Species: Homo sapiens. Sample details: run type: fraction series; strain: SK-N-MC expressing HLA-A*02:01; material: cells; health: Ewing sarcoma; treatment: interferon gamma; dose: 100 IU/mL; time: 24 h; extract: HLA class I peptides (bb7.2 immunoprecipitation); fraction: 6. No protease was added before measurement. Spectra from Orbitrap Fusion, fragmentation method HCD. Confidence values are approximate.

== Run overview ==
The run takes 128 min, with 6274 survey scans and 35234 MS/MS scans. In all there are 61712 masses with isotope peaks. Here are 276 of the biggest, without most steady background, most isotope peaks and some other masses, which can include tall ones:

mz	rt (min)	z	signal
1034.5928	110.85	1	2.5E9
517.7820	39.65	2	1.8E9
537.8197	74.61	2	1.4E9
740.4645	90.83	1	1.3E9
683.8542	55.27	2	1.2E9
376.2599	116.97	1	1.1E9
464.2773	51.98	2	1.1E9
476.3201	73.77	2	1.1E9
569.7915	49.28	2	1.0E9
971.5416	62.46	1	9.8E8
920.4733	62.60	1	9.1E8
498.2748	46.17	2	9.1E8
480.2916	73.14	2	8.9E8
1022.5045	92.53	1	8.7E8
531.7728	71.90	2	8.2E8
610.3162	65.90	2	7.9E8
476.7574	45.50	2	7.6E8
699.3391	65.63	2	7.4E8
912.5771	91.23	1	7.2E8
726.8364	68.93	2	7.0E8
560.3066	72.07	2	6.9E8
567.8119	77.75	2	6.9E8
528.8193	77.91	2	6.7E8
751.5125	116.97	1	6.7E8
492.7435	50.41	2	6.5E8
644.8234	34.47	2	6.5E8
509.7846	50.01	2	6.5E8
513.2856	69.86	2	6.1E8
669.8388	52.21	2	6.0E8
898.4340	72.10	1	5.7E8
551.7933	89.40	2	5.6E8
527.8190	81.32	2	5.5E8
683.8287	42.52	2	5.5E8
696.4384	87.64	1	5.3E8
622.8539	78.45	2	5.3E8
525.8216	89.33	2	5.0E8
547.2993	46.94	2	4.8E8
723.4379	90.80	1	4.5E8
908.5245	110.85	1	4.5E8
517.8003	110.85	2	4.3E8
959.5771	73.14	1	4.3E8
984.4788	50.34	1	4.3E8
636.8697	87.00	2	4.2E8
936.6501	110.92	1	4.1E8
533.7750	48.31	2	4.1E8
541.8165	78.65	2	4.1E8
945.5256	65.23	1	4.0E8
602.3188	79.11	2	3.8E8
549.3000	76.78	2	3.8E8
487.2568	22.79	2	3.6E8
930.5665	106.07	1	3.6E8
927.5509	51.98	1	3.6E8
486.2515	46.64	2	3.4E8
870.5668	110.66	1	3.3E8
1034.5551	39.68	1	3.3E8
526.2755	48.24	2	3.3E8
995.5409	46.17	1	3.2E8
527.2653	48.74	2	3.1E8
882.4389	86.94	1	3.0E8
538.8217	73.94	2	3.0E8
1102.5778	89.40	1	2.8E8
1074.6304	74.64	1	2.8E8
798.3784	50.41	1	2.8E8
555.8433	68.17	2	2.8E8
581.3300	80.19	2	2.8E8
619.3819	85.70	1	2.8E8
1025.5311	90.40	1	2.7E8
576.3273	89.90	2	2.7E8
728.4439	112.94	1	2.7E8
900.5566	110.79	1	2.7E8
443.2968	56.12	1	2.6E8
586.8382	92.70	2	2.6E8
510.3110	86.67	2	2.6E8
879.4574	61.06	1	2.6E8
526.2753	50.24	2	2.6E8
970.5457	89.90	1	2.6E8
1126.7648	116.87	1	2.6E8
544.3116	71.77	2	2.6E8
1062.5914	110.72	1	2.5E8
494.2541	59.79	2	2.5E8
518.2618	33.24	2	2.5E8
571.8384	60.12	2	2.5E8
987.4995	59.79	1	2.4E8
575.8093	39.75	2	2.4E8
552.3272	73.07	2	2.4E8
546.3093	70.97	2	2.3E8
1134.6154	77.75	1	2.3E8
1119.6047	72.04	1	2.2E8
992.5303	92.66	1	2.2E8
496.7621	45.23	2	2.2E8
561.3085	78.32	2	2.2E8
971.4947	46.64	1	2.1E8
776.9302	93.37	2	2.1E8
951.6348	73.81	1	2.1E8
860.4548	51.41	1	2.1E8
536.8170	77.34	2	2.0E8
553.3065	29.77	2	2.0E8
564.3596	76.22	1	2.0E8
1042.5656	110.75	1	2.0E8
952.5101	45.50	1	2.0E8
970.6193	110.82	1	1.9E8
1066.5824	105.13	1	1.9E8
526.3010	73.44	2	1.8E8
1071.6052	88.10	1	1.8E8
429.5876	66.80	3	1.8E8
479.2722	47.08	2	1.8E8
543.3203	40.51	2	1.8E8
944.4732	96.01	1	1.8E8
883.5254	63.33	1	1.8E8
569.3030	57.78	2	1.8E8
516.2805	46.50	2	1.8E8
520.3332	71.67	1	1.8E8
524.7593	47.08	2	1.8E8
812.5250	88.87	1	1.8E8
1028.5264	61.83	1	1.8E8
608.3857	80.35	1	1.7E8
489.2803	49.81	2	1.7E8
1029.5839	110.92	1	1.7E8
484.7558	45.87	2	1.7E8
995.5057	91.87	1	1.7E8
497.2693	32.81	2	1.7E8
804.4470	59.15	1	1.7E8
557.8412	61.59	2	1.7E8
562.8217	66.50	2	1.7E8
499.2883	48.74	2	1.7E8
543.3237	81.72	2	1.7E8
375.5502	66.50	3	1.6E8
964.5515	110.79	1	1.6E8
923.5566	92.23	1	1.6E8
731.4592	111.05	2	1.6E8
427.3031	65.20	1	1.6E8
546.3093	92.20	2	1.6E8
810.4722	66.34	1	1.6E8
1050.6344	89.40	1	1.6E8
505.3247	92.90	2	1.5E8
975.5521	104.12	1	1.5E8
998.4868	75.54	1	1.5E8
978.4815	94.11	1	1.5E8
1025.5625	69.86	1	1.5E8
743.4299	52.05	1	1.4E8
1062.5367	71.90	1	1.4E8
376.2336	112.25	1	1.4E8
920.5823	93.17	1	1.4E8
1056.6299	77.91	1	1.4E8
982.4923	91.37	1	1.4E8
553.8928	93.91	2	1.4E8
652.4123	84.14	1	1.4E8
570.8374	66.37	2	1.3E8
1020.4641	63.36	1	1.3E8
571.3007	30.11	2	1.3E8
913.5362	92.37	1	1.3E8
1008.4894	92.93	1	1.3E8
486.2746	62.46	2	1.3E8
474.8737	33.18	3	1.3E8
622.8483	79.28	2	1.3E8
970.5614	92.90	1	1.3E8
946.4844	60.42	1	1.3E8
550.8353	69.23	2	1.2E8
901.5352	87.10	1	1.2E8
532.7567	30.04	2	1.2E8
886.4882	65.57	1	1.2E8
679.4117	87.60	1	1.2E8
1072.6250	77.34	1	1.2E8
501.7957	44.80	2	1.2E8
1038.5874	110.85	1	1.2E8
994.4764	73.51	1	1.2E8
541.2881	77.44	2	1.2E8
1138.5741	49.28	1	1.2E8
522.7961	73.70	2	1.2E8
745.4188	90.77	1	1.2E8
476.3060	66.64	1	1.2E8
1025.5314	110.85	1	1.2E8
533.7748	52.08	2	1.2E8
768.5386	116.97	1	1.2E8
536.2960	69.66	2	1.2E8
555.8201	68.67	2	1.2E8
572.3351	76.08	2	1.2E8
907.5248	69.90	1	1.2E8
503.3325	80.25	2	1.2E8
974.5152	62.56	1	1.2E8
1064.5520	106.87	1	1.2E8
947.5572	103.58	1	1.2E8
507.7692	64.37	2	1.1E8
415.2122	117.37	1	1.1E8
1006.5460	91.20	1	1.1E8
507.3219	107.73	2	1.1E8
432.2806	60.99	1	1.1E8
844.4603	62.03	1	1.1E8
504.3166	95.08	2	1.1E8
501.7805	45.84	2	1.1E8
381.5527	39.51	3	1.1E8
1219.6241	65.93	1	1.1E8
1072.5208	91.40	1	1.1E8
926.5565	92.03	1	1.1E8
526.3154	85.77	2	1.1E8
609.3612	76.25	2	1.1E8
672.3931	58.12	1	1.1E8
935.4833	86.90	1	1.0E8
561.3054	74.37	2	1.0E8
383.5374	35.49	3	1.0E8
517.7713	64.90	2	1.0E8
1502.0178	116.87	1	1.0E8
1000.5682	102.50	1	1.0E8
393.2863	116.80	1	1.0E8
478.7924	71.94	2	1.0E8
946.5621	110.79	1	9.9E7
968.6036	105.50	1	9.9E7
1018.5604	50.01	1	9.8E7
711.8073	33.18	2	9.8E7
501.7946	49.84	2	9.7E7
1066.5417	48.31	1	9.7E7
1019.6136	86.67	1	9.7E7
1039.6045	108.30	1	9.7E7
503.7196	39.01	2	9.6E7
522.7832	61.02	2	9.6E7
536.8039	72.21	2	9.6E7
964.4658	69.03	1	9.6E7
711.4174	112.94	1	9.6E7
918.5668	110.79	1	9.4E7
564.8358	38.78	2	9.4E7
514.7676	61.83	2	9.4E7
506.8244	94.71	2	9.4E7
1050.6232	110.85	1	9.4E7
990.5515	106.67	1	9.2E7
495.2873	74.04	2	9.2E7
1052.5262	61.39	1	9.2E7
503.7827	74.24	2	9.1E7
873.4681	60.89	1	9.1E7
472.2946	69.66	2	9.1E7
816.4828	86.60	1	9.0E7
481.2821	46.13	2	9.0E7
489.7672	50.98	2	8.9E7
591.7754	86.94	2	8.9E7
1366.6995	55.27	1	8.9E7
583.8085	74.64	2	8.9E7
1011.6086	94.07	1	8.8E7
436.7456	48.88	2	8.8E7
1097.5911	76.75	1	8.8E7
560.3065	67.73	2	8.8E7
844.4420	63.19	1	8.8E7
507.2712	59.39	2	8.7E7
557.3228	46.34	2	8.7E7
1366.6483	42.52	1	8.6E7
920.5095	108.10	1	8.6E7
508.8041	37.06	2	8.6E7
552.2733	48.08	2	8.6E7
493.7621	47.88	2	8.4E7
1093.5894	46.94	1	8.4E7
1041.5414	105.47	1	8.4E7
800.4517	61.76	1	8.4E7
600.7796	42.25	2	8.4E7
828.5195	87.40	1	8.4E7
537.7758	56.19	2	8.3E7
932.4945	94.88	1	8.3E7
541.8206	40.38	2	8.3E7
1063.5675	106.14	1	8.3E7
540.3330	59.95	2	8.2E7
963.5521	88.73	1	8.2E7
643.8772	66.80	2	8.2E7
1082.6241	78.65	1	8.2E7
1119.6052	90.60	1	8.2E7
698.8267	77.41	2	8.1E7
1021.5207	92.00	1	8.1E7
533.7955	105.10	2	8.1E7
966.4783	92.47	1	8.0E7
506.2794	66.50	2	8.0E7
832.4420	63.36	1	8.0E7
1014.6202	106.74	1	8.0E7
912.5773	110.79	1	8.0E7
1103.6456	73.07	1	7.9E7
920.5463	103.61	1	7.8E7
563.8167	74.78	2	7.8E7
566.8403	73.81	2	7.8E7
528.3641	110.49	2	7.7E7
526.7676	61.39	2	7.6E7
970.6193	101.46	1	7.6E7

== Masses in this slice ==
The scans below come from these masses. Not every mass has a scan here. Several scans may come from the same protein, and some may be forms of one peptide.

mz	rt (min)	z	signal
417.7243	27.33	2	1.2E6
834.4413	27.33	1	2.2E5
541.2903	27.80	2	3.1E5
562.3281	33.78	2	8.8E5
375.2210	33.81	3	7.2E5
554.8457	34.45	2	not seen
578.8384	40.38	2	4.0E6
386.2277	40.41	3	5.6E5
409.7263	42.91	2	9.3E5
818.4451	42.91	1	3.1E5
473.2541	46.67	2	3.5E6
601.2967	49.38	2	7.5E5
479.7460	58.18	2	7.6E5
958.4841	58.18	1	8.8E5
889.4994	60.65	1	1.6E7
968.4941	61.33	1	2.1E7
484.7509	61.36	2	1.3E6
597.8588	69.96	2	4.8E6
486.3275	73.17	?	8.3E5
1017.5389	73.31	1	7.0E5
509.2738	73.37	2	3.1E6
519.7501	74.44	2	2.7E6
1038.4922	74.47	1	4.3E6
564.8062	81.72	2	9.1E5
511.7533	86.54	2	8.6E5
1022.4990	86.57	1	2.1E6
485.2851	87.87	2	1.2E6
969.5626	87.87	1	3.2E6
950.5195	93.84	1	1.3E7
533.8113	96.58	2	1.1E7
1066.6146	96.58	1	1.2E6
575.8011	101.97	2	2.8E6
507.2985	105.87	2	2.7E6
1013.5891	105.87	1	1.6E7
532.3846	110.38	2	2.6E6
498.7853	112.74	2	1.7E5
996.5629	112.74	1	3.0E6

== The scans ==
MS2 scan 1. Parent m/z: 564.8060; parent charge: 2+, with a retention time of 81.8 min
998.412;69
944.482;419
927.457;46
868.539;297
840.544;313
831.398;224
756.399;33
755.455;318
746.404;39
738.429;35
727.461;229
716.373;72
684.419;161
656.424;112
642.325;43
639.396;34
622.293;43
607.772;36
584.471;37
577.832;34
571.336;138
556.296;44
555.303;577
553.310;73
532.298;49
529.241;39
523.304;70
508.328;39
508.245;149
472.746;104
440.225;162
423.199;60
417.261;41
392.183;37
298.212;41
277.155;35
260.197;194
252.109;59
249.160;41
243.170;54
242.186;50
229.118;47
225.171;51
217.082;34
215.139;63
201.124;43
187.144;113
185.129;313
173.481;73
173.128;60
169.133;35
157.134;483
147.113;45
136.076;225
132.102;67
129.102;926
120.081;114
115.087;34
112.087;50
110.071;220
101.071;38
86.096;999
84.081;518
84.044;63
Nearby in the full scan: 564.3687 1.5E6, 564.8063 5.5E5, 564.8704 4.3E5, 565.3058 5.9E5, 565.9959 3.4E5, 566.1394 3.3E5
Putative IDs:
- AILDYIHNGL: 99%
Protein: Ubiquitin carboxyl-terminal hydrolase 38 (USP38, Q8NB14)
Labelled peaks:
* 86.096 = Imm-L/I
* 110.071 = Imm-H
* 132.102 = y1
* 136.076 = Imm-Y
* 157.134 = a2
* 185.129 = b2
* 277.155 = y5^2
* 298.212 = b3
* 392.183 = internal LDY
* 423.199 = y4-17
* 440.225 = y4
* 472.746 = y8^2
* 529.241 = internal DYIH
* 553.310 = y5
* 556.296 = precursor-17^2
* 716.373 = y6
* 831.398 = y7
* 927.457 = y8-17
* 944.482 = y8
Looks chimeric with: RLFPGLAIKI (2+, m/z 564.37): y2 260.197, b3 417.261, b5 571.336, b6 684.419, b7 755.455, b8 868.539

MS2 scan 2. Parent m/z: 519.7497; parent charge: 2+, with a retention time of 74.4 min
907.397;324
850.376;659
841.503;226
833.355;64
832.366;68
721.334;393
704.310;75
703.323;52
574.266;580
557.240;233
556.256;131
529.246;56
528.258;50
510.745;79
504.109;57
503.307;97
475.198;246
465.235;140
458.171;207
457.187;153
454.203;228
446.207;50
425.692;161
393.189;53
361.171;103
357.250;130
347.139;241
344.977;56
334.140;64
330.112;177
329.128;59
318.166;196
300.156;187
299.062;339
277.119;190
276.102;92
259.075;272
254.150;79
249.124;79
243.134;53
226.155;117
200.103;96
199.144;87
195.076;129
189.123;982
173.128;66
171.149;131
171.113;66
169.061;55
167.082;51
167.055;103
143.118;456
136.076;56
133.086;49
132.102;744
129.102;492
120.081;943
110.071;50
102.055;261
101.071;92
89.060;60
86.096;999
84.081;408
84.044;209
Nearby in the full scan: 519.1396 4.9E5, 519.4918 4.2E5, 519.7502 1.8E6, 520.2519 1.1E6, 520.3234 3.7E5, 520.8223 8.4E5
Putative IDs:
- QM(ox)AQVFEGL: 99%
Protein: Mediator of RNA polymerase II transcription subunit 12 (MED12, Q93074)
Labelled peaks:
* 84.044 = Imm-E-18
* 86.096 = Imm-L/I
* 101.071 = a1
* 102.055 = Imm-E
* 120.081 = Imm-F
* 132.102 = y1
* 171.113 = y2-18
* 189.123 = y2
* 200.103 = internal AQ
* 249.124 = internal FE-28
* 259.075 = b2-17
* 276.102 = b2
* 277.119 = internal FE
* 300.156 = y3-18
* 318.166 = y3
* 329.128 = b3-18
* 330.112 = b3-17
* 334.140 = internal FEG
* 347.139 = b3
* 446.207 = internal M(ox)AQV
* 457.187 = b4-18
* 458.171 = b4-17
* 465.235 = y4
* 475.198 = b4
* 510.745 = precursor-18^2
* 556.256 = b5-18
* 557.240 = b5-17
* 574.266 = b5
* 703.323 = b6-18
* 704.310 = b6-17
* 721.334 = b6
* 832.366 = b7-18
* 833.355 = b7-17
* 850.376 = b7
* 907.397 = b8

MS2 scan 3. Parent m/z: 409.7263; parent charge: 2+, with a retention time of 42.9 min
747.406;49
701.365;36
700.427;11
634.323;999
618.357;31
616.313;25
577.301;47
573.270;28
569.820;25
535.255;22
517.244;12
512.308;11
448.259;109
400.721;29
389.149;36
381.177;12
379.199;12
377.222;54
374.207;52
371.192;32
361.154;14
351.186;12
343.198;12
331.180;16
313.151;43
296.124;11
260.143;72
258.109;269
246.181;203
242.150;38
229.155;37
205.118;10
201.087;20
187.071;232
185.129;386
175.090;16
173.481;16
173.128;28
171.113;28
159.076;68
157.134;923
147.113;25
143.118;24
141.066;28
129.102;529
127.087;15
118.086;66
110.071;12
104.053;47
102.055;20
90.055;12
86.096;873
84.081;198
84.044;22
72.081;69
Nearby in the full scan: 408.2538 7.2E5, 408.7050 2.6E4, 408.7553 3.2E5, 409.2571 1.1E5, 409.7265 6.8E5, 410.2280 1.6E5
Putative IDs:
- ALGEAMKV: 99%
Protein: Tetratricopeptide repeat protein 28 (TTC28, Q96AY4)
Labelled peaks:
* 72.081 = Imm-V
* 84.044 = Imm-E-18
* 84.081 = Imm-K-17
* 86.096 = Imm-L/I
* 102.055 = Imm-E
* 104.053 = Imm-M
* 118.086 = y1
* 143.118 = internal LG-28
* 157.134 = a2
* 159.076 = internal GE-28
* 171.113 = internal LG
* 185.129 = b2
* 187.071 = internal GE
* 201.087 = internal EA
* 229.155 = y2-17
* 242.150 = b3
* 246.181 = y2
* 258.109 = internal GEA
* 260.143 = internal MK
* 331.180 = internal AMK
* 343.198 = a4
* 351.186 = b7^2
* 371.192 = b4
* 374.207 = y7^2
* 377.222 = y3
* 389.149 = internal GEAM
* 400.721 = precursor-18^2
* 448.259 = y4
* 573.270 = b6
* 577.301 = y5
* 616.313 = y6-18
* 634.323 = y6
* 701.365 = b7
* 747.406 = y7

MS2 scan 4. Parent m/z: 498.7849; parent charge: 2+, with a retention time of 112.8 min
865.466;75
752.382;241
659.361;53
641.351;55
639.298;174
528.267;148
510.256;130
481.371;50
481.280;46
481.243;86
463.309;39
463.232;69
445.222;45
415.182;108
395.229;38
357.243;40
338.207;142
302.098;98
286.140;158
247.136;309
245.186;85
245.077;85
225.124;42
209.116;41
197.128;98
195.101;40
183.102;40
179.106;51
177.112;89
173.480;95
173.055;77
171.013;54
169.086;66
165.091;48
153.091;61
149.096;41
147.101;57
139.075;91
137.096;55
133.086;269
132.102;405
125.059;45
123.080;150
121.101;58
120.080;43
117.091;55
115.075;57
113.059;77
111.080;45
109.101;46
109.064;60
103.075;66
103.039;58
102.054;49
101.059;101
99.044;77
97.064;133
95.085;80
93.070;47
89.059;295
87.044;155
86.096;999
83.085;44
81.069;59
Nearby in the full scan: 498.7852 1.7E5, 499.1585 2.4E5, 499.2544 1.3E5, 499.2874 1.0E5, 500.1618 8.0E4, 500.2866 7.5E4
Putative IDs:
- (pyro)-QLLGDELLL: 99%
Protein: Protein FAM131A (FAM131A, Q6UXB0)
Labelled peaks:
* 86.096 = Imm-L/I
* 102.054 = Imm-E
* 132.102 = y1
* 197.128 = a2
* 225.124 = b2
* 245.186 = y2
* 286.140 = internal LGD
* 302.098 = internal GDE
* 338.207 = b3
* 395.229 = b4
* 415.182 = internal LGDE
* 510.256 = b5
* 639.298 = b6
* 641.351 = y6-18
* 659.361 = y6
* 752.382 = b7
* 865.466 = b8

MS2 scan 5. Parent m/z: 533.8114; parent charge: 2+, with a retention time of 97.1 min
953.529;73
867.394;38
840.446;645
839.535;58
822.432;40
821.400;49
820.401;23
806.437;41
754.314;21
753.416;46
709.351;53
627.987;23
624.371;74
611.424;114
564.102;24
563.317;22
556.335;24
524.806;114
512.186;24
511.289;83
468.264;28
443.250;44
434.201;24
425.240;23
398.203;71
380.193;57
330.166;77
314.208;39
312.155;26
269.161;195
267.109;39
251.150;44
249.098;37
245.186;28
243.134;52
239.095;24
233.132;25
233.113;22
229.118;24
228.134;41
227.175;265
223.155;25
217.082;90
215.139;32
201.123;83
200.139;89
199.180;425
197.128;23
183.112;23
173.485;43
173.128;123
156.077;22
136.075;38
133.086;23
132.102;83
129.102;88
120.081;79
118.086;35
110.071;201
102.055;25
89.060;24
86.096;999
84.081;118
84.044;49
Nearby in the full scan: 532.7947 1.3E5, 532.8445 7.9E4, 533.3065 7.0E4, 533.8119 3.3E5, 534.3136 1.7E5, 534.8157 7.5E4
Putative IDs:
- LLSELLEHL: 99%
Protein: Caspase-2 (CASP2, P42575)
Labelled peaks:
* 84.044 = Imm-E-18
* 86.096 = Imm-L/I
* 102.055 = Imm-E
* 110.071 = Imm-H
* 132.102 = y1
* 173.128 = internal LS-28
* 183.112 = internal LS-18
* 199.180 = a2
* 201.123 = internal LS
* 215.139 = internal EL-28
* 217.082 = internal SE
* 227.175 = b2
* 243.134 = internal EL
* 249.098 = internal EH-18
* 251.150 = y2-18
* 267.109 = internal EH
* 269.161 = y2
* 312.155 = internal LSE-18
* 314.208 = b3
* 330.166 = internal LSE
* 380.193 = y3-18
* 398.203 = y3
* 425.240 = b4-18
* 443.250 = b4
* 468.264 = b8^2
* 511.289 = y4
* 524.806 = precursor-18^2
* 556.335 = b5
* 624.371 = y5
* 753.416 = y6
* 822.432 = y7-18
* 840.446 = y7
* 953.529 = y8

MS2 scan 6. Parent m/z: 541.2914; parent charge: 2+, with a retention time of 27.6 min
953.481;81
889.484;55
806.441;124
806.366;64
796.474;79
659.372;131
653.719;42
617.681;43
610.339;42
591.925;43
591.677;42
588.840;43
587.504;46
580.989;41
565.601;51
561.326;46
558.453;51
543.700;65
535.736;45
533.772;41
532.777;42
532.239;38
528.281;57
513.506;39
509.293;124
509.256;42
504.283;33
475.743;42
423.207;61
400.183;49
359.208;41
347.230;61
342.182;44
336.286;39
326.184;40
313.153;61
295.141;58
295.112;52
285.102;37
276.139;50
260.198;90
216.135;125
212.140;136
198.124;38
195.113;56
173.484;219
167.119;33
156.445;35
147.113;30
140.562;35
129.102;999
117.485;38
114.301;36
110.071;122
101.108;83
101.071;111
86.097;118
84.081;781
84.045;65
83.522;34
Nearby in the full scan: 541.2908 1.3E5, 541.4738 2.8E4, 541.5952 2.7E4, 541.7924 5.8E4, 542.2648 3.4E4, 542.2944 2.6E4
Putative IDs:
- KM(ox)FPSQSKL: 99%
Protein: Zinc finger protein 770 (ZNF770, Q6IQ21)
Labelled peaks:
* 84.045 = Imm-Q-17
* 84.081 = Imm-K-17
* 86.097 = Imm-L/I
* 101.071 = Imm-Q
* 101.108 = a1
* 212.140 = b2-64
* 260.198 = y2
* 276.139 = b2
* 295.141 = b5-18^2
* 347.230 = y3
* 359.208 = b3-64
* 423.207 = b3
* 475.743 = b8^2
* 509.293 = precursor-64^2
* 532.777 = precursor-17^2
* 659.372 = y6
* 806.441 = y7
* 889.484 = y8-64
* 953.481 = y8

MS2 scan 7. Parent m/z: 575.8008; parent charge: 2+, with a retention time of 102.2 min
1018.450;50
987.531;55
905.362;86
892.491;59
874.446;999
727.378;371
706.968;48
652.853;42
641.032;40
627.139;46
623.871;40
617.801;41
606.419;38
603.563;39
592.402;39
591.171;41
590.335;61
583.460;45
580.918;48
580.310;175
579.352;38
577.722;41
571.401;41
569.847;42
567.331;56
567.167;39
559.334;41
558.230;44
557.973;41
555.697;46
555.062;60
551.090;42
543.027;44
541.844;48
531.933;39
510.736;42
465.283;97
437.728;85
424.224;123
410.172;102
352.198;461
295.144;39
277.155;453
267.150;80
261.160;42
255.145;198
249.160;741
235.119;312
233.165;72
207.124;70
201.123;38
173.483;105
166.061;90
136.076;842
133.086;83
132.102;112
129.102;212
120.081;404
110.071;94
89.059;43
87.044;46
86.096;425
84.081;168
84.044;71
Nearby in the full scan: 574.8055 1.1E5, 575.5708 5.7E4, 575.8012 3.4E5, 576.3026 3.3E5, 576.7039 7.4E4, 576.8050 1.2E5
Putative IDs:
- YLFFDLPHV: 99%
Protein: WD repeat and FYVE domain-containing protein 3 (WDFY3, Q8IZQ1)
Labelled peaks:
* 86.096 = Imm-L/I
* 110.071 = Imm-H
* 120.081 = Imm-F
* 136.076 = Imm-Y
* 207.124 = internal PH-28
* 233.165 = internal LF-28
* 235.119 = internal PH
* 249.160 = a2
* 255.145 = y2
* 261.160 = internal LF
* 267.150 = internal FF-28
* 277.155 = b2
* 295.144 = internal FF
* 352.198 = y3
* 410.172 = internal FFD
* 424.224 = b3
* 437.728 = y7^2
* 465.283 = y4
* 580.310 = y5
* 727.378 = y6
* 874.446 = y7
* 987.531 = y8

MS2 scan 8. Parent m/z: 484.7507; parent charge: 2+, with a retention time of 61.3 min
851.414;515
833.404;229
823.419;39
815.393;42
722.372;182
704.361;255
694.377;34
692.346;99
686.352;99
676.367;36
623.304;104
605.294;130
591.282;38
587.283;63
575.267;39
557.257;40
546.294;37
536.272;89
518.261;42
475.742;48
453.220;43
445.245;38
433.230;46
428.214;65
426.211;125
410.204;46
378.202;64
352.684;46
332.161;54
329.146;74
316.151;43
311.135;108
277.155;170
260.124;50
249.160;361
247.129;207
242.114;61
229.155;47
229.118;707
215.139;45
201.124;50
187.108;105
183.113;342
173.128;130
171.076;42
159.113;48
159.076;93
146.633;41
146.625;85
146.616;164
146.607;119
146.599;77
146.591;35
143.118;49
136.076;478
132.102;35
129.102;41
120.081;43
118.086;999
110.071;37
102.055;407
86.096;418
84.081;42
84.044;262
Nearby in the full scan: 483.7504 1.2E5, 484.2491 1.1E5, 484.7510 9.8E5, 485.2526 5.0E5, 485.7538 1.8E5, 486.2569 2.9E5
Putative IDs:
- YITGTSVEV: 99%
Protein: (3R)-3-hydroxyacyl-CoA dehydrogenase (HSD17B8, Q92506)
Labelled peaks:
* 84.044 = Imm-E-18
* 86.096 = Imm-L/I
* 102.055 = Imm-E
* 118.086 = y1
* 136.076 = Imm-Y
* 159.076 = internal TG
* 159.113 = internal SV-28
* 187.108 = internal SV
* 215.139 = internal IT
* 229.118 = y2-18
* 242.114 = internal TGT-18
* 247.129 = y2
* 249.160 = a2
* 260.124 = internal TGT
* 277.155 = b2
* 316.151 = internal SVE
* 378.202 = b3
* 433.230 = y4
* 475.742 = precursor-18^2
* 518.261 = b5-18
* 536.272 = b5
* 605.294 = b6-18
* 623.304 = b6
* 692.346 = y7
* 694.377 = a7
* 704.361 = b7-18
* 722.372 = b7
* 823.419 = a8
* 833.404 = b8-18
* 851.414 = b8

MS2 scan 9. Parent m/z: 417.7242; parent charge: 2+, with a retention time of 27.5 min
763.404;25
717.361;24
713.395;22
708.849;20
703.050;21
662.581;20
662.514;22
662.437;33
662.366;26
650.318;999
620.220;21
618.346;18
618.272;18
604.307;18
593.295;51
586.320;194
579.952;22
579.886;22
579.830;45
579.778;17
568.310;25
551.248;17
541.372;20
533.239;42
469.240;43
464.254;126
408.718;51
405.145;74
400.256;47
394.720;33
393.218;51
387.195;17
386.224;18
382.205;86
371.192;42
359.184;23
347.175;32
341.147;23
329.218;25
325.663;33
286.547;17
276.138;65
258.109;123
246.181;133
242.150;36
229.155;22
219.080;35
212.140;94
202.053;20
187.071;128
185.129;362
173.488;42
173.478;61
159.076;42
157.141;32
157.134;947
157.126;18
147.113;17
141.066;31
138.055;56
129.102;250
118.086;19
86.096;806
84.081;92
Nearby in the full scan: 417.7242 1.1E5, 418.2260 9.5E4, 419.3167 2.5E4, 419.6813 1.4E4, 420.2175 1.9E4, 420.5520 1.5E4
Against scan 3, the neutral mass is about 16.00 Da heavier. The peaks in common include scan 3's b2, b3, b4, y1 and y2. Shifted by that mass, divided by the ion's charge: scan 3's b7 to 717.361, b7^2 to 359.184, y3 to 393.218, y4 to 464.254, y5 to 593.295.
Putative IDs:
- ALGEAM(ox)KV: 99%
Protein: Tetratricopeptide repeat protein 28 (TTC28, Q96AY4)
Labelled peaks:
* 84.081 = Imm-K-17
* 86.096 = Imm-L/I
* 118.086 = y1
* 157.134 = a2
* 159.076 = internal GE-28
* 185.129 = b2
* 187.071 = internal GE
* 219.080 = internal AM(ox)
* 229.155 = y2-17
* 242.150 = b3
* 246.181 = y2
* 258.109 = internal GEA
* 276.138 = internal M(ox)K
* 325.663 = y6^2
* 329.218 = y3-64
* 347.175 = internal AM(ox)K
* 359.184 = b7^2
* 371.192 = b4
* 382.205 = y7^2
* 393.218 = y3
* 400.256 = y4-64
* 405.145 = internal GEAM(ox)
* 408.718 = precursor-18^2
* 464.254 = y4
* 586.320 = y6-64
* 593.295 = y5
* 650.318 = y6
* 717.361 = b7
* 763.404 = y7

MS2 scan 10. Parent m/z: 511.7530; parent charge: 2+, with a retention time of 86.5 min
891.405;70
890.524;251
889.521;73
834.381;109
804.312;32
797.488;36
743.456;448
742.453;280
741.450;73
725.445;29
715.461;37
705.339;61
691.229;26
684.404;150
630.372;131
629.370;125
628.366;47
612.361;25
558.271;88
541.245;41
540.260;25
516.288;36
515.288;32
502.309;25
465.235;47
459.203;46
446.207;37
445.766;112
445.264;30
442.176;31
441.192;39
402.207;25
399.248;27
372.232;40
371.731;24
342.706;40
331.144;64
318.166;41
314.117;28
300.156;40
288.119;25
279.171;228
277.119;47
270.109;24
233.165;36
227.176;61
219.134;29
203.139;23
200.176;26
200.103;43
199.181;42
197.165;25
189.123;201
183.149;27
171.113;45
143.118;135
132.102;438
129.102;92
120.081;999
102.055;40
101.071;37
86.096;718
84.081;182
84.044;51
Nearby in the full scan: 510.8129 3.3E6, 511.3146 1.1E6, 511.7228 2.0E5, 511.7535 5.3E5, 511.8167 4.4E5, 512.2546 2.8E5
Compared with scan 2, the neutral mass is about 15.99 Da lighter. Recurring here: that scan's y1, y2, y3 and y4. Moved by the same mass: that scan's b3 to 331.144, b4 to 459.203, b5 to 558.271, b6 to 705.339, b7 to 834.381.
Putative IDs:
- QMAQVFEGL: 99%
Protein: Mediator of RNA polymerase II transcription subunit 12 (MED12, Q93074)
Labelled peaks:
* 84.044 = Imm-E-18
* 86.096 = Imm-L/I
* 101.071 = a1
* 102.055 = Imm-E
* 120.081 = Imm-F
* 132.102 = y1
* 171.113 = y2-18
* 189.123 = y2
* 200.103 = internal AQ
* 277.119 = internal FE
* 300.156 = y3-18
* 314.117 = b3-17
* 318.166 = y3
* 331.144 = b3
* 441.192 = b4-18
* 442.176 = b4-17
* 459.203 = b4
* 465.235 = y4
* 540.260 = b5-18
* 541.245 = b5-17
* 558.271 = b5
* 705.339 = b6
* 834.381 = b7
* 891.405 = b8

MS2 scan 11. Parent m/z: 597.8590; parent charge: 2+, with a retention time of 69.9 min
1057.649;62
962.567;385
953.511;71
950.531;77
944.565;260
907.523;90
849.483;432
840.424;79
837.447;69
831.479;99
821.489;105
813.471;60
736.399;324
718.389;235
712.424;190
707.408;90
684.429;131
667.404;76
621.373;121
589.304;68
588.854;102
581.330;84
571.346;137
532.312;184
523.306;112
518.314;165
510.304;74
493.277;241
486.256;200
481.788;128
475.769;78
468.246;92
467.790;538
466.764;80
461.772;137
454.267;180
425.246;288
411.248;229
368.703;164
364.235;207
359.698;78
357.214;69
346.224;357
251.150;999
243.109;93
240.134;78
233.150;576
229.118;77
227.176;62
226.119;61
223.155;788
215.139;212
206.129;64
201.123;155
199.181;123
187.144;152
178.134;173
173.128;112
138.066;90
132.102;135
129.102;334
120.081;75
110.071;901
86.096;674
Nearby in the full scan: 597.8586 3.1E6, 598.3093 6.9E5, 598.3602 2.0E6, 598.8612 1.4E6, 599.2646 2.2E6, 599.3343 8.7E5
Putative IDs:
- HLLEKDIITL: 99%
Protein: Caspase-2 (CASP2, P42575)
Labelled peaks:
* 86.096 = Imm-L/I
* 110.071 = Imm-H
* 132.102 = y1
* 199.181 = internal LL-28
* 201.123 = internal DI-28
* 215.139 = y2-18
* 223.155 = a2
* 227.176 = internal LL
* 229.118 = internal DI
* 233.150 = y2
* 251.150 = b2
* 346.224 = b3-18
* 357.214 = internal KDI
* 359.698 = b6-18^2
* 364.235 = b3
* 368.703 = b6^2
* 425.246 = b7^2
* 481.788 = b8^2
* 486.256 = internal LEKD
* 493.277 = b4
* 523.306 = b9-18^2
* 532.312 = b9^2
* 588.854 = precursor-18^2
* 621.373 = b5
* 684.429 = y6-18
* 718.389 = b6-18
* 736.399 = b6
* 813.471 = y7-18
* 821.489 = a7
* 831.479 = y7
* 849.483 = b7
* 944.565 = y8
* 962.567 = b8
* 1057.649 = y9

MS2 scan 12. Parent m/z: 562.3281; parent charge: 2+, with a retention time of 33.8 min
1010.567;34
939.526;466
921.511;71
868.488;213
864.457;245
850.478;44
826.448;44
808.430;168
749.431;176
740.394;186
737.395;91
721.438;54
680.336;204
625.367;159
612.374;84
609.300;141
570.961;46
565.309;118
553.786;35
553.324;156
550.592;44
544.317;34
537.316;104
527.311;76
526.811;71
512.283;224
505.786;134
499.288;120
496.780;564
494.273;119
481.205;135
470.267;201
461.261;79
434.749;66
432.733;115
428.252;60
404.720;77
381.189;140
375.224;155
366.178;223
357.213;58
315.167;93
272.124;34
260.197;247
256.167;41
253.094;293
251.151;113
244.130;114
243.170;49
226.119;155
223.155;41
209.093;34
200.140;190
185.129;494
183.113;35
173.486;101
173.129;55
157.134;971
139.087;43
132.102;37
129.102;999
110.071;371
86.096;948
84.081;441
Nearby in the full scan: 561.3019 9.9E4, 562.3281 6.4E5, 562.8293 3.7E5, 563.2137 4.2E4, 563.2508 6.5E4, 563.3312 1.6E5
Putative IDs:
- ALAKDLHDKL: 99%
Protein: Tetratricopeptide repeat protein 28 (TTC28, Q96AY4)
Labelled peaks:
* 84.081 = Imm-K-17
* 86.096 = Imm-L/I
* 110.071 = Imm-H
* 132.102 = y1
* 157.134 = a2
* 185.129 = b2
* 200.140 = internal AK
* 223.155 = internal LH-28
* 243.170 = y2-17
* 244.130 = internal KD
* 251.151 = internal LH
* 253.094 = internal HD
* 256.167 = b3
* 260.197 = y2
* 315.167 = internal AKD
* 357.213 = y3-18
* 366.178 = internal DLH
* 375.224 = y3
* 381.189 = internal HDK
* 428.252 = internal LAKD
* 432.733 = b8^2
* 434.749 = y7^2
* 461.261 = y8-18^2
* 470.267 = y8^2
* 481.205 = internal DLHD
* 494.273 = y4-18
* 496.780 = b9^2
* 499.288 = b5
* 512.283 = y4
* 526.811 = y9^2
* 527.311 = y9^2 13C
* 553.324 = precursor-18^2
* 612.374 = b6
* 625.367 = y5
* 721.438 = a7
* 740.394 = y6
* 749.431 = b7
* 850.478 = y7-18
* 864.457 = b8
* 868.488 = y7
* 921.511 = y8-18
* 939.526 = y8

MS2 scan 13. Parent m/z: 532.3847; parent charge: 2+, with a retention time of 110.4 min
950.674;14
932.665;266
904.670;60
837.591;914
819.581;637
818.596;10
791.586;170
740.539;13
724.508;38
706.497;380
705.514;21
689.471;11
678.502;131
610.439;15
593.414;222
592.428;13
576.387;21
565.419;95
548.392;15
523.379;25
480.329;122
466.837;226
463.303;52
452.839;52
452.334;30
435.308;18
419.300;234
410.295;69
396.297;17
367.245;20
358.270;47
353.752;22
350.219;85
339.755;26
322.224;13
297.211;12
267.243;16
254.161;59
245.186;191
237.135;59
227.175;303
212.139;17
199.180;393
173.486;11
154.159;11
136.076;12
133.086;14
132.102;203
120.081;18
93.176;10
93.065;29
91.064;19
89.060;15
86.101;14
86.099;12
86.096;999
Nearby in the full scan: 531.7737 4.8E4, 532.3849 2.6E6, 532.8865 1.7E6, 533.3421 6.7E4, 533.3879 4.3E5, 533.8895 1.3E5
Putative IDs:
- LLPRLLLLL: 75%
- PRLLLLLLL: 25%
Protein: Translocon-associated protein subunit alpha (SSR1, P43307), if the peptide is right
Labelled peaks (best match):
* 86.096 = Imm-L/I
* 132.102 = y1
* 199.180 = a2
* 227.175 = b2
* 245.186 = y2
* 254.161 = internal PR
* 297.211 = b5^2
* 353.752 = b6^2
* 358.270 = y3
* 367.245 = internal LPR
* 410.295 = b7^2
* 419.300 = y7^2
* 452.334 = a4
* 463.303 = b4-17
* 466.837 = b8^2
* 480.329 = b4
* 523.379 = precursor-18^2
* 565.419 = a5
* 576.387 = b5-17
* 593.414 = b5
* 678.502 = a6
* 689.471 = b6-17
* 706.497 = b6
* 740.539 = y6
* 791.586 = a7
* 819.581 = b7
* 837.591 = y7
* 904.670 = a8
* 932.665 = b8
* 950.674 = y8

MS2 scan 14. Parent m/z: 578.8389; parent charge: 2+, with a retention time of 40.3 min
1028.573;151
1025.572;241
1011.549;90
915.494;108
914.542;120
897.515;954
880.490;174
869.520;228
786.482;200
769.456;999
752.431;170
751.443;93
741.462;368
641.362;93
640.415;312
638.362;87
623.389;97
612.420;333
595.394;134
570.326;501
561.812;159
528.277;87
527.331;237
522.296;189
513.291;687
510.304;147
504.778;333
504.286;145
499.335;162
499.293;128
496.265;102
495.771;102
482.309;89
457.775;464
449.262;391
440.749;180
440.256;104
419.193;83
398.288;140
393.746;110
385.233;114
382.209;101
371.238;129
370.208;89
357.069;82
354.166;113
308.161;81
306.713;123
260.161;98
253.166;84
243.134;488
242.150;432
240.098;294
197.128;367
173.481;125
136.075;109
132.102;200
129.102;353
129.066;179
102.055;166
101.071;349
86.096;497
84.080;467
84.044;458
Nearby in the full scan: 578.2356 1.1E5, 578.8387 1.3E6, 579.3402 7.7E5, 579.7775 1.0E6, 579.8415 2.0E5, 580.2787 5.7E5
Putative IDs:
- KLREIEQQI: 99%
Protein: Mediator of RNA polymerase II transcription subunit 12 (MED12, Q93074)
Labelled peaks:
* 84.044 = Imm-E-18
* 84.080 = Imm-K-17
* 86.096 = Imm-L/I
* 101.071 = Imm-Q
* 102.055 = Imm-E
* 132.102 = y1
* 242.150 = y2-18
* 243.134 = y2-17
* 260.161 = y2
* 370.208 = y3-18
* 385.233 = b6^2
* 398.288 = b3
* 440.256 = b7-18^2
* 440.749 = b7-17^2
* 449.262 = b7^2
* 499.335 = a4
* 504.286 = b8-18^2
* 504.778 = b8-17^2
* 510.304 = b4-17
* 513.291 = b8^2
* 527.331 = b4
* 528.277 = internal REIE
* 570.326 = precursor-17^2
* 612.420 = a5
* 623.389 = b5-17
* 640.415 = b5
* 741.462 = a6
* 751.443 = b6-18
* 752.431 = b6-17
* 769.456 = b6
* 869.520 = a7
* 880.490 = b7-17
* 897.515 = b7
* 915.494 = y7
* 1011.549 = y8-17
* 1025.572 = b8
* 1028.573 = y8

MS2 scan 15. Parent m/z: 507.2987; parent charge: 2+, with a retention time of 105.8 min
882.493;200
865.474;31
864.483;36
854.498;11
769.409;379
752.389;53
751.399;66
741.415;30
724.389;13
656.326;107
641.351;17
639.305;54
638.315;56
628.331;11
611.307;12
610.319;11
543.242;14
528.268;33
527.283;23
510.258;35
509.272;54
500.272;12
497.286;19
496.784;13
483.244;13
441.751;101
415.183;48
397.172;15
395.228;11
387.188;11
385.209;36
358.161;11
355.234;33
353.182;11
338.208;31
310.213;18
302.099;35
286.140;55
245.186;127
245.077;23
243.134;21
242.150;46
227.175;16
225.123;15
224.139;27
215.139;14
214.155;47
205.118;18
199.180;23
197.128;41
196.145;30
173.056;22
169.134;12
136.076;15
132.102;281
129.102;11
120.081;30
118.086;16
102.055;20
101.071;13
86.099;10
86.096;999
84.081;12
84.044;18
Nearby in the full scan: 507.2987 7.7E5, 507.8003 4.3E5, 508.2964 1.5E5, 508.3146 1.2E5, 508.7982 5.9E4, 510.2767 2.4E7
Against scan 4, the neutral mass is about 17.03 Da heavier. Recurring here: that scan's y1 and y2. Moved by the same mass: scan 4's b2 to 242.150, b3 to 355.234, b5 to 527.283, b6 to 656.326, b7 to 769.409.
Putative IDs:
- QLLGDELLL: 99%
Protein: Protein FAM131A (FAM131A, Q6UXB0)
Labelled peaks:
* 84.044 = Imm-E-18
* 86.096 = Imm-L/I
* 101.071 = a1
* 102.055 = Imm-E
* 132.102 = y1
* 173.056 = internal GD
* 214.155 = a2
* 215.139 = internal EL-28
* 224.139 = b2-18
* 225.123 = b2-17
* 227.175 = y2-18
* 242.150 = b2
* 243.134 = internal EL
* 245.077 = internal DE
* 245.186 = y2
* 286.140 = internal LGD
* 302.099 = internal GDE
* 338.208 = b3-17
* 355.234 = b3
* 358.161 = internal DEL
* 395.228 = b4-17
* 415.183 = internal LGDE
* 509.272 = b5-18
* 510.258 = b5-17
* 527.283 = b5
* 628.331 = a6
* 638.315 = b6-18
* 639.305 = b6-17
* 641.351 = y6-18
* 656.326 = b6
* 741.415 = a7
* 751.399 = b7-18
* 752.389 = b7-17
* 769.409 = b7
* 854.498 = a8
* 864.483 = b8-18
* 865.474 = b8-17
* 882.493 = b8

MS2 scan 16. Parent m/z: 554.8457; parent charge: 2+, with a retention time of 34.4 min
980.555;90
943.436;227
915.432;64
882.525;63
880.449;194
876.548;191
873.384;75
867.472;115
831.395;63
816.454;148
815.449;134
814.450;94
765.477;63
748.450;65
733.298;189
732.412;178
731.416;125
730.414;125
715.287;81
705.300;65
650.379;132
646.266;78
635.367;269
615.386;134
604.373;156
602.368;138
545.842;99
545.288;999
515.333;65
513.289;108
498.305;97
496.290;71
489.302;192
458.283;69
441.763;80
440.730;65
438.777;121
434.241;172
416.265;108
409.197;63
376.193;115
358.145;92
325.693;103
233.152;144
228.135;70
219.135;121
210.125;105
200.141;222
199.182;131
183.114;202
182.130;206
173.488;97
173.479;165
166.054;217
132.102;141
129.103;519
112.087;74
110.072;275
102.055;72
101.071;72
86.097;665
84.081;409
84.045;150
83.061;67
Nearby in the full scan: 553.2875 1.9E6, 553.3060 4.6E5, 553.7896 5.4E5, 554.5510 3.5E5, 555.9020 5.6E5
Putative IDs:
- ILHRDIKTL: 99%
Protein: Serine/threonine-protein kinase Nek9 (NEK9, Q8TD19)
Labelled peaks:
* 84.081 = Imm-K-17
* 86.097 = Imm-L/I
* 110.072 = Imm-H
* 112.087 = Imm-R-17
* 132.102 = y1
* 199.182 = a2
* 233.152 = y2
* 409.197 = internal HRD
* 438.777 = b7^2
* 441.763 = y7^2
* 489.302 = b8^2
* 498.305 = y8^2
* 545.842 = precursor-18^2
* 635.367 = b5
* 731.416 = b6-17
* 748.450 = b6
* 876.548 = b7
* 882.525 = y7

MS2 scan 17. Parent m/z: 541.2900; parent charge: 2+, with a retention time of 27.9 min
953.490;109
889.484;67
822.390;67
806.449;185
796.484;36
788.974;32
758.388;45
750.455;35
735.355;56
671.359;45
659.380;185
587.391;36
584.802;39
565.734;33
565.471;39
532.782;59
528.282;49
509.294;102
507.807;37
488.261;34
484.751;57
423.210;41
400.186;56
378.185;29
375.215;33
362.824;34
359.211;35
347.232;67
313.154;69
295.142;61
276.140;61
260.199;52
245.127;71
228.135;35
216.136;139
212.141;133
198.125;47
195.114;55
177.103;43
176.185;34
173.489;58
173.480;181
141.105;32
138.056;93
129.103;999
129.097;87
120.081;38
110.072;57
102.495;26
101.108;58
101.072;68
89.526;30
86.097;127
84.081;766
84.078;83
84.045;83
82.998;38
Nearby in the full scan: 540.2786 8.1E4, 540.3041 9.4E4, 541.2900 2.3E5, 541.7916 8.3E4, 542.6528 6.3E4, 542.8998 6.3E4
Same precursor as scan 6 and at about the same time. Recurring here: scan 6's b2, b3, y2, y3, y6, y7 and y8.
Putative IDs:
- KM(ox)FPSQSKL: 99%
Protein: Zinc finger protein 770 (ZNF770, Q6IQ21)
Labelled peaks:
* 84.045 = Imm-Q-17
* 84.081 = Imm-K-17
* 86.097 = Imm-L/I
* 101.072 = Imm-Q
* 101.108 = a1
* 120.081 = Imm-F
* 212.141 = b2-64
* 260.199 = y2
* 276.140 = b2
* 295.142 = internal PSQ-18
* 313.154 = internal PSQ
* 347.232 = y3
* 359.211 = b3-64
* 400.186 = internal PSQS
* 423.210 = b3
* 509.294 = precursor-64^2
* 528.282 = internal PSQSK
* 532.782 = precursor-17^2
* 659.380 = y6
* 671.359 = b6-64
* 735.355 = b6
* 758.388 = b7-64
* 806.449 = y7
* 822.390 = b7
* 889.484 = y8-64
* 953.490 = y8

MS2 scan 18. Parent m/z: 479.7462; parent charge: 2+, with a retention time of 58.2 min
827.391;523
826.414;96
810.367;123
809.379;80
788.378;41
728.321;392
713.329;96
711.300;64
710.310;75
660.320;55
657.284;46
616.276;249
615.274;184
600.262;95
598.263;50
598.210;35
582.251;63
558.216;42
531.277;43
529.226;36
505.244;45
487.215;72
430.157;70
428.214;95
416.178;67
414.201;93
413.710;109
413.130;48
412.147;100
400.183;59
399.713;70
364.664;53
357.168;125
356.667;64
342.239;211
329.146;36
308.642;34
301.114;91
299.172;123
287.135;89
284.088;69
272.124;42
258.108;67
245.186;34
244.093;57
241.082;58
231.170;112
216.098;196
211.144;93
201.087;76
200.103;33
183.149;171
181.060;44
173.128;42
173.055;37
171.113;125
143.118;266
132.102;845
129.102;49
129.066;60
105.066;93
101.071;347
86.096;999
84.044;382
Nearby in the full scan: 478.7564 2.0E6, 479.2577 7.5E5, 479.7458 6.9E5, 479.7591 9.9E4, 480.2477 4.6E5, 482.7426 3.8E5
Putative IDs:
- GLQEGDQVL: 99%
Protein: PDZ domain-containing protein 11 (PDZD11, Q5EBL8)
Labelled peaks:
* 84.044 = Imm-E-18
* 86.096 = Imm-L/I
* 101.071 = Imm-Q
* 132.102 = y1
* 143.118 = a2
* 171.113 = b2
* 173.055 = internal GD
* 231.170 = y2
* 244.093 = internal DQ
* 258.108 = internal QE
* 299.172 = b3
* 301.114 = internal GDQ
* 400.183 = internal GDQV
* 428.214 = b4
* 430.157 = internal QEGD
* 531.277 = y5
* 582.251 = b6-18
* 600.262 = b6
* 660.320 = y6
* 710.310 = b7-18
* 711.300 = b7-17
* 728.321 = b7
* 788.378 = y7
* 809.379 = b8-18
* 810.367 = b8-17
* 827.391 = b8
Looks chimeric with: SQAEAQPLL (2+, m/z 478.76): b2 216.098, y2 245.186, b3 287.135, y3 342.239, b4 416.178, b5 487.215, b6 615.274

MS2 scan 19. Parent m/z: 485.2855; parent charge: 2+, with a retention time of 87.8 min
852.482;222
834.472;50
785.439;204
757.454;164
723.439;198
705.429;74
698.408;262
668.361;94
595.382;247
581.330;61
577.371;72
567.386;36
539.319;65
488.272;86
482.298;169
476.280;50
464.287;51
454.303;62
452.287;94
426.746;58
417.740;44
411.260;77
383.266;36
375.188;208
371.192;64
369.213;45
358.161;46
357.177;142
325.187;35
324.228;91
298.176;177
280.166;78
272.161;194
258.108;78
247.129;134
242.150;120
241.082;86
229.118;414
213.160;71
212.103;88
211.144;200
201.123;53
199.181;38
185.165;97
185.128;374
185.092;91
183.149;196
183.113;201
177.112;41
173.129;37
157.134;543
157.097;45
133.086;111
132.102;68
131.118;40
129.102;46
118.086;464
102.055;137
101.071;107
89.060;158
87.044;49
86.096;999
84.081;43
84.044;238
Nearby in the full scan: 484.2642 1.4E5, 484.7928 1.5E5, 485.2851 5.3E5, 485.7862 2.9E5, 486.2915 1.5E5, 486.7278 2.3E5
Putative IDs:
- ALSPLLQEV: 99%
Protein: Protocadherin-17 (PCDH17, O14917)
Labelled peaks:
* 84.044 = Imm-E-18
* 86.096 = Imm-L/I
* 101.071 = Imm-Q
* 102.055 = Imm-E
* 118.086 = y1
* 157.097 = internal SP-28
* 157.134 = a2
* 173.129 = internal LS-28
* 183.113 = internal LS-18
* 183.149 = internal PL-28
* 185.092 = internal SP
* 185.128 = b2
* 201.123 = internal LS
* 211.144 = internal PL
* 229.118 = y2-18
* 242.150 = internal LQ
* 247.129 = y2
* 258.108 = internal QE
* 272.161 = b3
* 280.166 = internal LSP-18
* 298.176 = internal LSP
* 324.228 = internal PLL
* 357.177 = y3-18
* 358.161 = y3-17
* 369.213 = b4
* 371.192 = internal LQE
* 375.188 = y3
* 411.260 = internal LSPL
* 452.287 = internal PLLQ
* 454.303 = a5
* 464.287 = b5-18
* 476.280 = precursor-18^2
* 482.298 = b5
* 488.272 = y4
* 567.386 = a6
* 577.371 = b6-18
* 581.330 = internal PLLQE
* 595.382 = b6
* 698.408 = y6
* 705.429 = b7-18
* 723.439 = b7
* 785.439 = y7
* 834.472 = b8-18
* 852.482 = b8

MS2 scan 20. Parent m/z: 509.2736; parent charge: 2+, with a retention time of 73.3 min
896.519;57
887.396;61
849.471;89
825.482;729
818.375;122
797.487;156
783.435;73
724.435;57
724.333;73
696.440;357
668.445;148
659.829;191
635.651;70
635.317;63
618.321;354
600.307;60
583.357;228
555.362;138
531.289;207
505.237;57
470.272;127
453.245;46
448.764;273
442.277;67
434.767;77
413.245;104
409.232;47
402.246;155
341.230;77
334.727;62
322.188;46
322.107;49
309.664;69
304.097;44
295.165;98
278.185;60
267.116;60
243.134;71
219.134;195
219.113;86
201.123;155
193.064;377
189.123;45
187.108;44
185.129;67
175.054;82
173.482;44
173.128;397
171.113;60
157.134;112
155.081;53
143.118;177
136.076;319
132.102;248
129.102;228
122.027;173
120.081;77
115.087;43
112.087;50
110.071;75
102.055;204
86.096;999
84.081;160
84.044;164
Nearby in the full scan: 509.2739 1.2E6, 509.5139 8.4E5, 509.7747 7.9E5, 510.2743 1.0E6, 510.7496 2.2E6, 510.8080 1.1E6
Putative IDs:
- ALRELLEAC: 99%
Protein: Poly [ADP-ribose] polymerase tankyrase-1 (TNKS, O95271)
Labelled peaks:
* 84.044 = Imm-E-18
* 86.096 = Imm-L/I
* 102.055 = Imm-E
* 112.087 = Imm-R-17
* 122.027 = y1
* 157.134 = a2
* 175.054 = y2-18
* 185.129 = b2
* 193.064 = y2
* 243.134 = internal EL
* 304.097 = y3-18
* 322.107 = y3
* 341.230 = b3
* 413.245 = b7^2
* 442.277 = a4
* 448.764 = b8^2
* 453.245 = b4-17
* 470.272 = b4
* 555.362 = a5
* 583.357 = b5
* 668.445 = a6
* 696.440 = b6
* 797.487 = a7
* 825.482 = b7
* 896.519 = b8

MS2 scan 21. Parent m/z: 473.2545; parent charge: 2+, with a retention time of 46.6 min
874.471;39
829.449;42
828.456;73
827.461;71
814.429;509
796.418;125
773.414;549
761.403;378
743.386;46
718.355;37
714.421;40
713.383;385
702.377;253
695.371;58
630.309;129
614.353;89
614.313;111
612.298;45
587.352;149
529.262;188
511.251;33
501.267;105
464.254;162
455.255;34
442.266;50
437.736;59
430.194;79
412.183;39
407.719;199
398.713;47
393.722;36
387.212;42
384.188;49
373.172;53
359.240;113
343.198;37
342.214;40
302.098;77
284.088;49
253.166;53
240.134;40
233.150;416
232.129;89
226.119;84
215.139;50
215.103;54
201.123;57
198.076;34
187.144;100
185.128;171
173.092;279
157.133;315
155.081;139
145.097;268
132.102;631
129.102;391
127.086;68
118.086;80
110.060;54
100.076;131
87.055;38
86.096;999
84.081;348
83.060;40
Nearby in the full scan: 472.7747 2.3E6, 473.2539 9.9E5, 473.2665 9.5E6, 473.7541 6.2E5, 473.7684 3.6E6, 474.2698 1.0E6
Putative IDs:
- ATADDIRAL: 99%
Protein: Poly [ADP-ribose] polymerase tankyrase-1 (TNKS, O95271)
Labelled peaks:
* 86.096 = Imm-L/I
* 132.102 = y1
* 145.097 = a2
* 155.081 = b2-18
* 173.092 = b2
* 185.128 = y2-18
* 226.119 = b3-18
* 302.098 = internal ADD
* 342.214 = y3-17
* 359.240 = y3
* 387.212 = y7^2
* 437.736 = y8^2
* 587.352 = y5
* 702.377 = y6
* 773.414 = y7
* 874.471 = y8

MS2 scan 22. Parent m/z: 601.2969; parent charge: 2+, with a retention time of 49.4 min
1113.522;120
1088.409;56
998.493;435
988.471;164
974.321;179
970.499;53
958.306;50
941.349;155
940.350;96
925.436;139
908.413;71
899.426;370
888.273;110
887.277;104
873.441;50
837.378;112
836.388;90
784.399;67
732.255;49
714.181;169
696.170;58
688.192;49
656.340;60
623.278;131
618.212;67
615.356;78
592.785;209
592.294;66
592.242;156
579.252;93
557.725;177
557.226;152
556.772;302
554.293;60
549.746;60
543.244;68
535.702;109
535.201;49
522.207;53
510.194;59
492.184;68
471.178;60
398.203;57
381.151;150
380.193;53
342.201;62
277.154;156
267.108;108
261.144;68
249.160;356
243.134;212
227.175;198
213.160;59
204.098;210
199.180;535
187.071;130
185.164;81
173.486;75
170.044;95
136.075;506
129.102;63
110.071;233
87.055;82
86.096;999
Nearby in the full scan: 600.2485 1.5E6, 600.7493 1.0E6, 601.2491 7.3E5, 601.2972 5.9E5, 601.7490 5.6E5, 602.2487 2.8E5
Putative IDs:
- YLLEHGADVNA: 99%
Protein: Poly [ADP-ribose] polymerase tankyrase-1 (TNKS, O95271)
Labelled peaks:
* 86.096 = Imm-L/I
* 87.055 = Imm-N
* 110.071 = Imm-H
* 136.075 = Imm-Y
* 187.071 = y2-17
* 199.180 = internal LL-28
* 204.098 = y2
* 227.175 = internal LL
* 243.134 = internal LE
* 249.160 = a2
* 267.108 = internal EH
* 277.154 = b2
* 380.193 = internal LEH
* 381.151 = internal HGAD
* 556.772 = b10^2
* 592.294 = precursor-18^2
* 592.785 = precursor-17^2
* 656.340 = b5
* 784.399 = b7
* 899.426 = b8
* 908.413 = y9-17
* 925.436 = y9
* 970.499 = a9
* 998.493 = b9

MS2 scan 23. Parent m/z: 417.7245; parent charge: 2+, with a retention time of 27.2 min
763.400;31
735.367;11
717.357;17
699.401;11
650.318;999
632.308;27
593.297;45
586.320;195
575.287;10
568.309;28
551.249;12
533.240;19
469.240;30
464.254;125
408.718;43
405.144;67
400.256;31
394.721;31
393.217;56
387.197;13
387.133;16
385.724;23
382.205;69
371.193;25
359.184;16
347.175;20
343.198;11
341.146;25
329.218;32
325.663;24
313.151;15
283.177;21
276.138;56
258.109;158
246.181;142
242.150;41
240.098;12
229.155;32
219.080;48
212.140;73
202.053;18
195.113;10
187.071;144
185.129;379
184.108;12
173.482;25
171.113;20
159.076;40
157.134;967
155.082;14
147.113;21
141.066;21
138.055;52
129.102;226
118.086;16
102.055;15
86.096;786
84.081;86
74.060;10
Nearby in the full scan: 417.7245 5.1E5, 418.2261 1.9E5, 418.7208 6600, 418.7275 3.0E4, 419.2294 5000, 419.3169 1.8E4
The same precursor as scan 9 and at about the same time. The peaks in common include that scan's y2, y3, y4, y5, y6, y6^2, y7 and y7^2.
Putative IDs:
- ALGEAM(ox)KV: 99%
Protein: Tetratricopeptide repeat protein 28 (TTC28, Q96AY4)
Labelled peaks:
* 84.081 = Imm-K-17
* 86.096 = Imm-L/I
* 102.055 = Imm-E
* 118.086 = y1
* 157.134 = a2
* 159.076 = internal GE-28
* 171.113 = internal LG
* 185.129 = b2
* 187.071 = internal GE
* 219.080 = internal AM(ox)
* 229.155 = y2-17
* 240.098 = internal GEA-18
* 242.150 = b3
* 246.181 = y2
* 258.109 = internal GEA
* 276.138 = internal M(ox)K
* 325.663 = y6^2
* 329.218 = y3-64
* 343.198 = a4
* 347.175 = internal AM(ox)K
* 359.184 = b7^2
* 371.193 = b4
* 382.205 = y7^2
* 385.724 = precursor-64^2
* 393.217 = y3
* 400.256 = y4-64
* 405.144 = internal GEAM(ox)
* 408.718 = precursor-18^2
* 464.254 = y4
* 575.287 = y5-18
* 586.320 = y6-64
* 593.297 = y5
* 632.308 = y6-18
* 650.318 = y6
* 699.401 = y7-64
* 717.357 = b7
* 763.400 = y7

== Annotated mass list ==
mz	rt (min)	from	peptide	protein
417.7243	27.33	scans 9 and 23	ALGEAM(ox)KV	TTC28
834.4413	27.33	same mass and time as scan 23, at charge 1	ALGEAM(ox)KV	TTC28
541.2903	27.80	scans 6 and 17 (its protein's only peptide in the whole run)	KM(ox)FPSQSKL	ZNF770 (rests on one peptide)
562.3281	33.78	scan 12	ALAKDLHDKL	TTC28
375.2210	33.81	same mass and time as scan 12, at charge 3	ALAKDLHDKL	TTC28
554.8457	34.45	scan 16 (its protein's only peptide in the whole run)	ILHRDIKTL	NEK9 (rests on one peptide)
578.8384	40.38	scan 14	KLREIEQQI	MED12
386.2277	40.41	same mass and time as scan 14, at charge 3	KLREIEQQI	MED12
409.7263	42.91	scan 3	ALGEAMKV	TTC28
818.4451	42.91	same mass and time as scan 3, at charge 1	ALGEAMKV	TTC28
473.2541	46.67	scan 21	ATADDIRAL	TNKS
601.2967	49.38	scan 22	YLLEHGADVNA	TNKS
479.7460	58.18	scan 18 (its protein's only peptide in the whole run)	GLQEGDQVL	PDZD11 (rests on one peptide)
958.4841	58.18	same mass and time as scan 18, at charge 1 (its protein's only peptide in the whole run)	GLQEGDQVL	PDZD11 (rests on one peptide)
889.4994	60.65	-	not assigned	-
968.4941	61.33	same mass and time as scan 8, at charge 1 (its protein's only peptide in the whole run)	YITGTSVEV	HSD17B8 (rests on one peptide)
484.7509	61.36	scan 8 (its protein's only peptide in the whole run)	YITGTSVEV	HSD17B8 (rests on one peptide)
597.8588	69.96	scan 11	HLLEKDIITL	CASP2
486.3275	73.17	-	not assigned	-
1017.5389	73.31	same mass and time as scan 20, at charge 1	ALRELLEAC	TNKS
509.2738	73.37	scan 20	ALRELLEAC	TNKS
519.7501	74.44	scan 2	QM(ox)AQVFEGL	MED12
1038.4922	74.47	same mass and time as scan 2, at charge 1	QM(ox)AQVFEGL	MED12
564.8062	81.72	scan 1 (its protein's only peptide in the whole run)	AILDYIHNGL	USP38 (rests on one peptide)
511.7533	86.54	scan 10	QMAQVFEGL	MED12
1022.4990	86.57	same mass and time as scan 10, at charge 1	QMAQVFEGL	MED12
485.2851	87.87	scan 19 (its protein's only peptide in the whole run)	ALSPLLQEV	PCDH17 (rests on one peptide)
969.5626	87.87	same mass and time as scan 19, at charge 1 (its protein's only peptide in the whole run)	ALSPLLQEV	PCDH17 (rests on one peptide)
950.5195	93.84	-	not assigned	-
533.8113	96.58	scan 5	LLSELLEHL	CASP2
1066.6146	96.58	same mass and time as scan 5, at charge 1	LLSELLEHL	CASP2
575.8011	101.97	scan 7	YLFFDLPHV	WDFY3
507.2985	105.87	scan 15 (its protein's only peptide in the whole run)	QLLGDELLL	FAM131A (rests on one peptide)
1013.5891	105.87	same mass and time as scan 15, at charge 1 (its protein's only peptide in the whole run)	QLLGDELLL	FAM131A (rests on one peptide)
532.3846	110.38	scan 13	LLPRLLLLL (uncertain)	SSR1, if the peptide is right
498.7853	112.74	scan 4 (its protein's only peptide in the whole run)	(pyro)-QLLGDELLL	FAM131A (rests on one peptide)
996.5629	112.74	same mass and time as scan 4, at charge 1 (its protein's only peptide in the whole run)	(pyro)-QLLGDELLL	FAM131A (rests on one peptide)

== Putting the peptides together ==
- Scans 2, 10 and 14: 2 peptides of Mediator of RNA polymerase II transcription subunit 12 (MED12, Q93074). These scans cover residues 420-428 and 943-951 of its 2177 residues.
- Scans 3, 9, 12 and 23: 2 peptides of Tetratricopeptide repeat protein 28 (TTC28, Q96AY4). These scans cover residues 662-671 and 1685-1692 of its 2481 residues.
- Scans 5 and 11: 2 peptides of Caspase-2 (CASP2, P42575). These scans cover residues 52-68 of its 452 residues.
- Scans 20, 21 and 22: 3 peptides of Poly [ADP-ribose] polymerase tankyrase-1 (TNKS, O95271). These scans cover residues 182-190, 855-865 and 943-951 of its 1327 residues.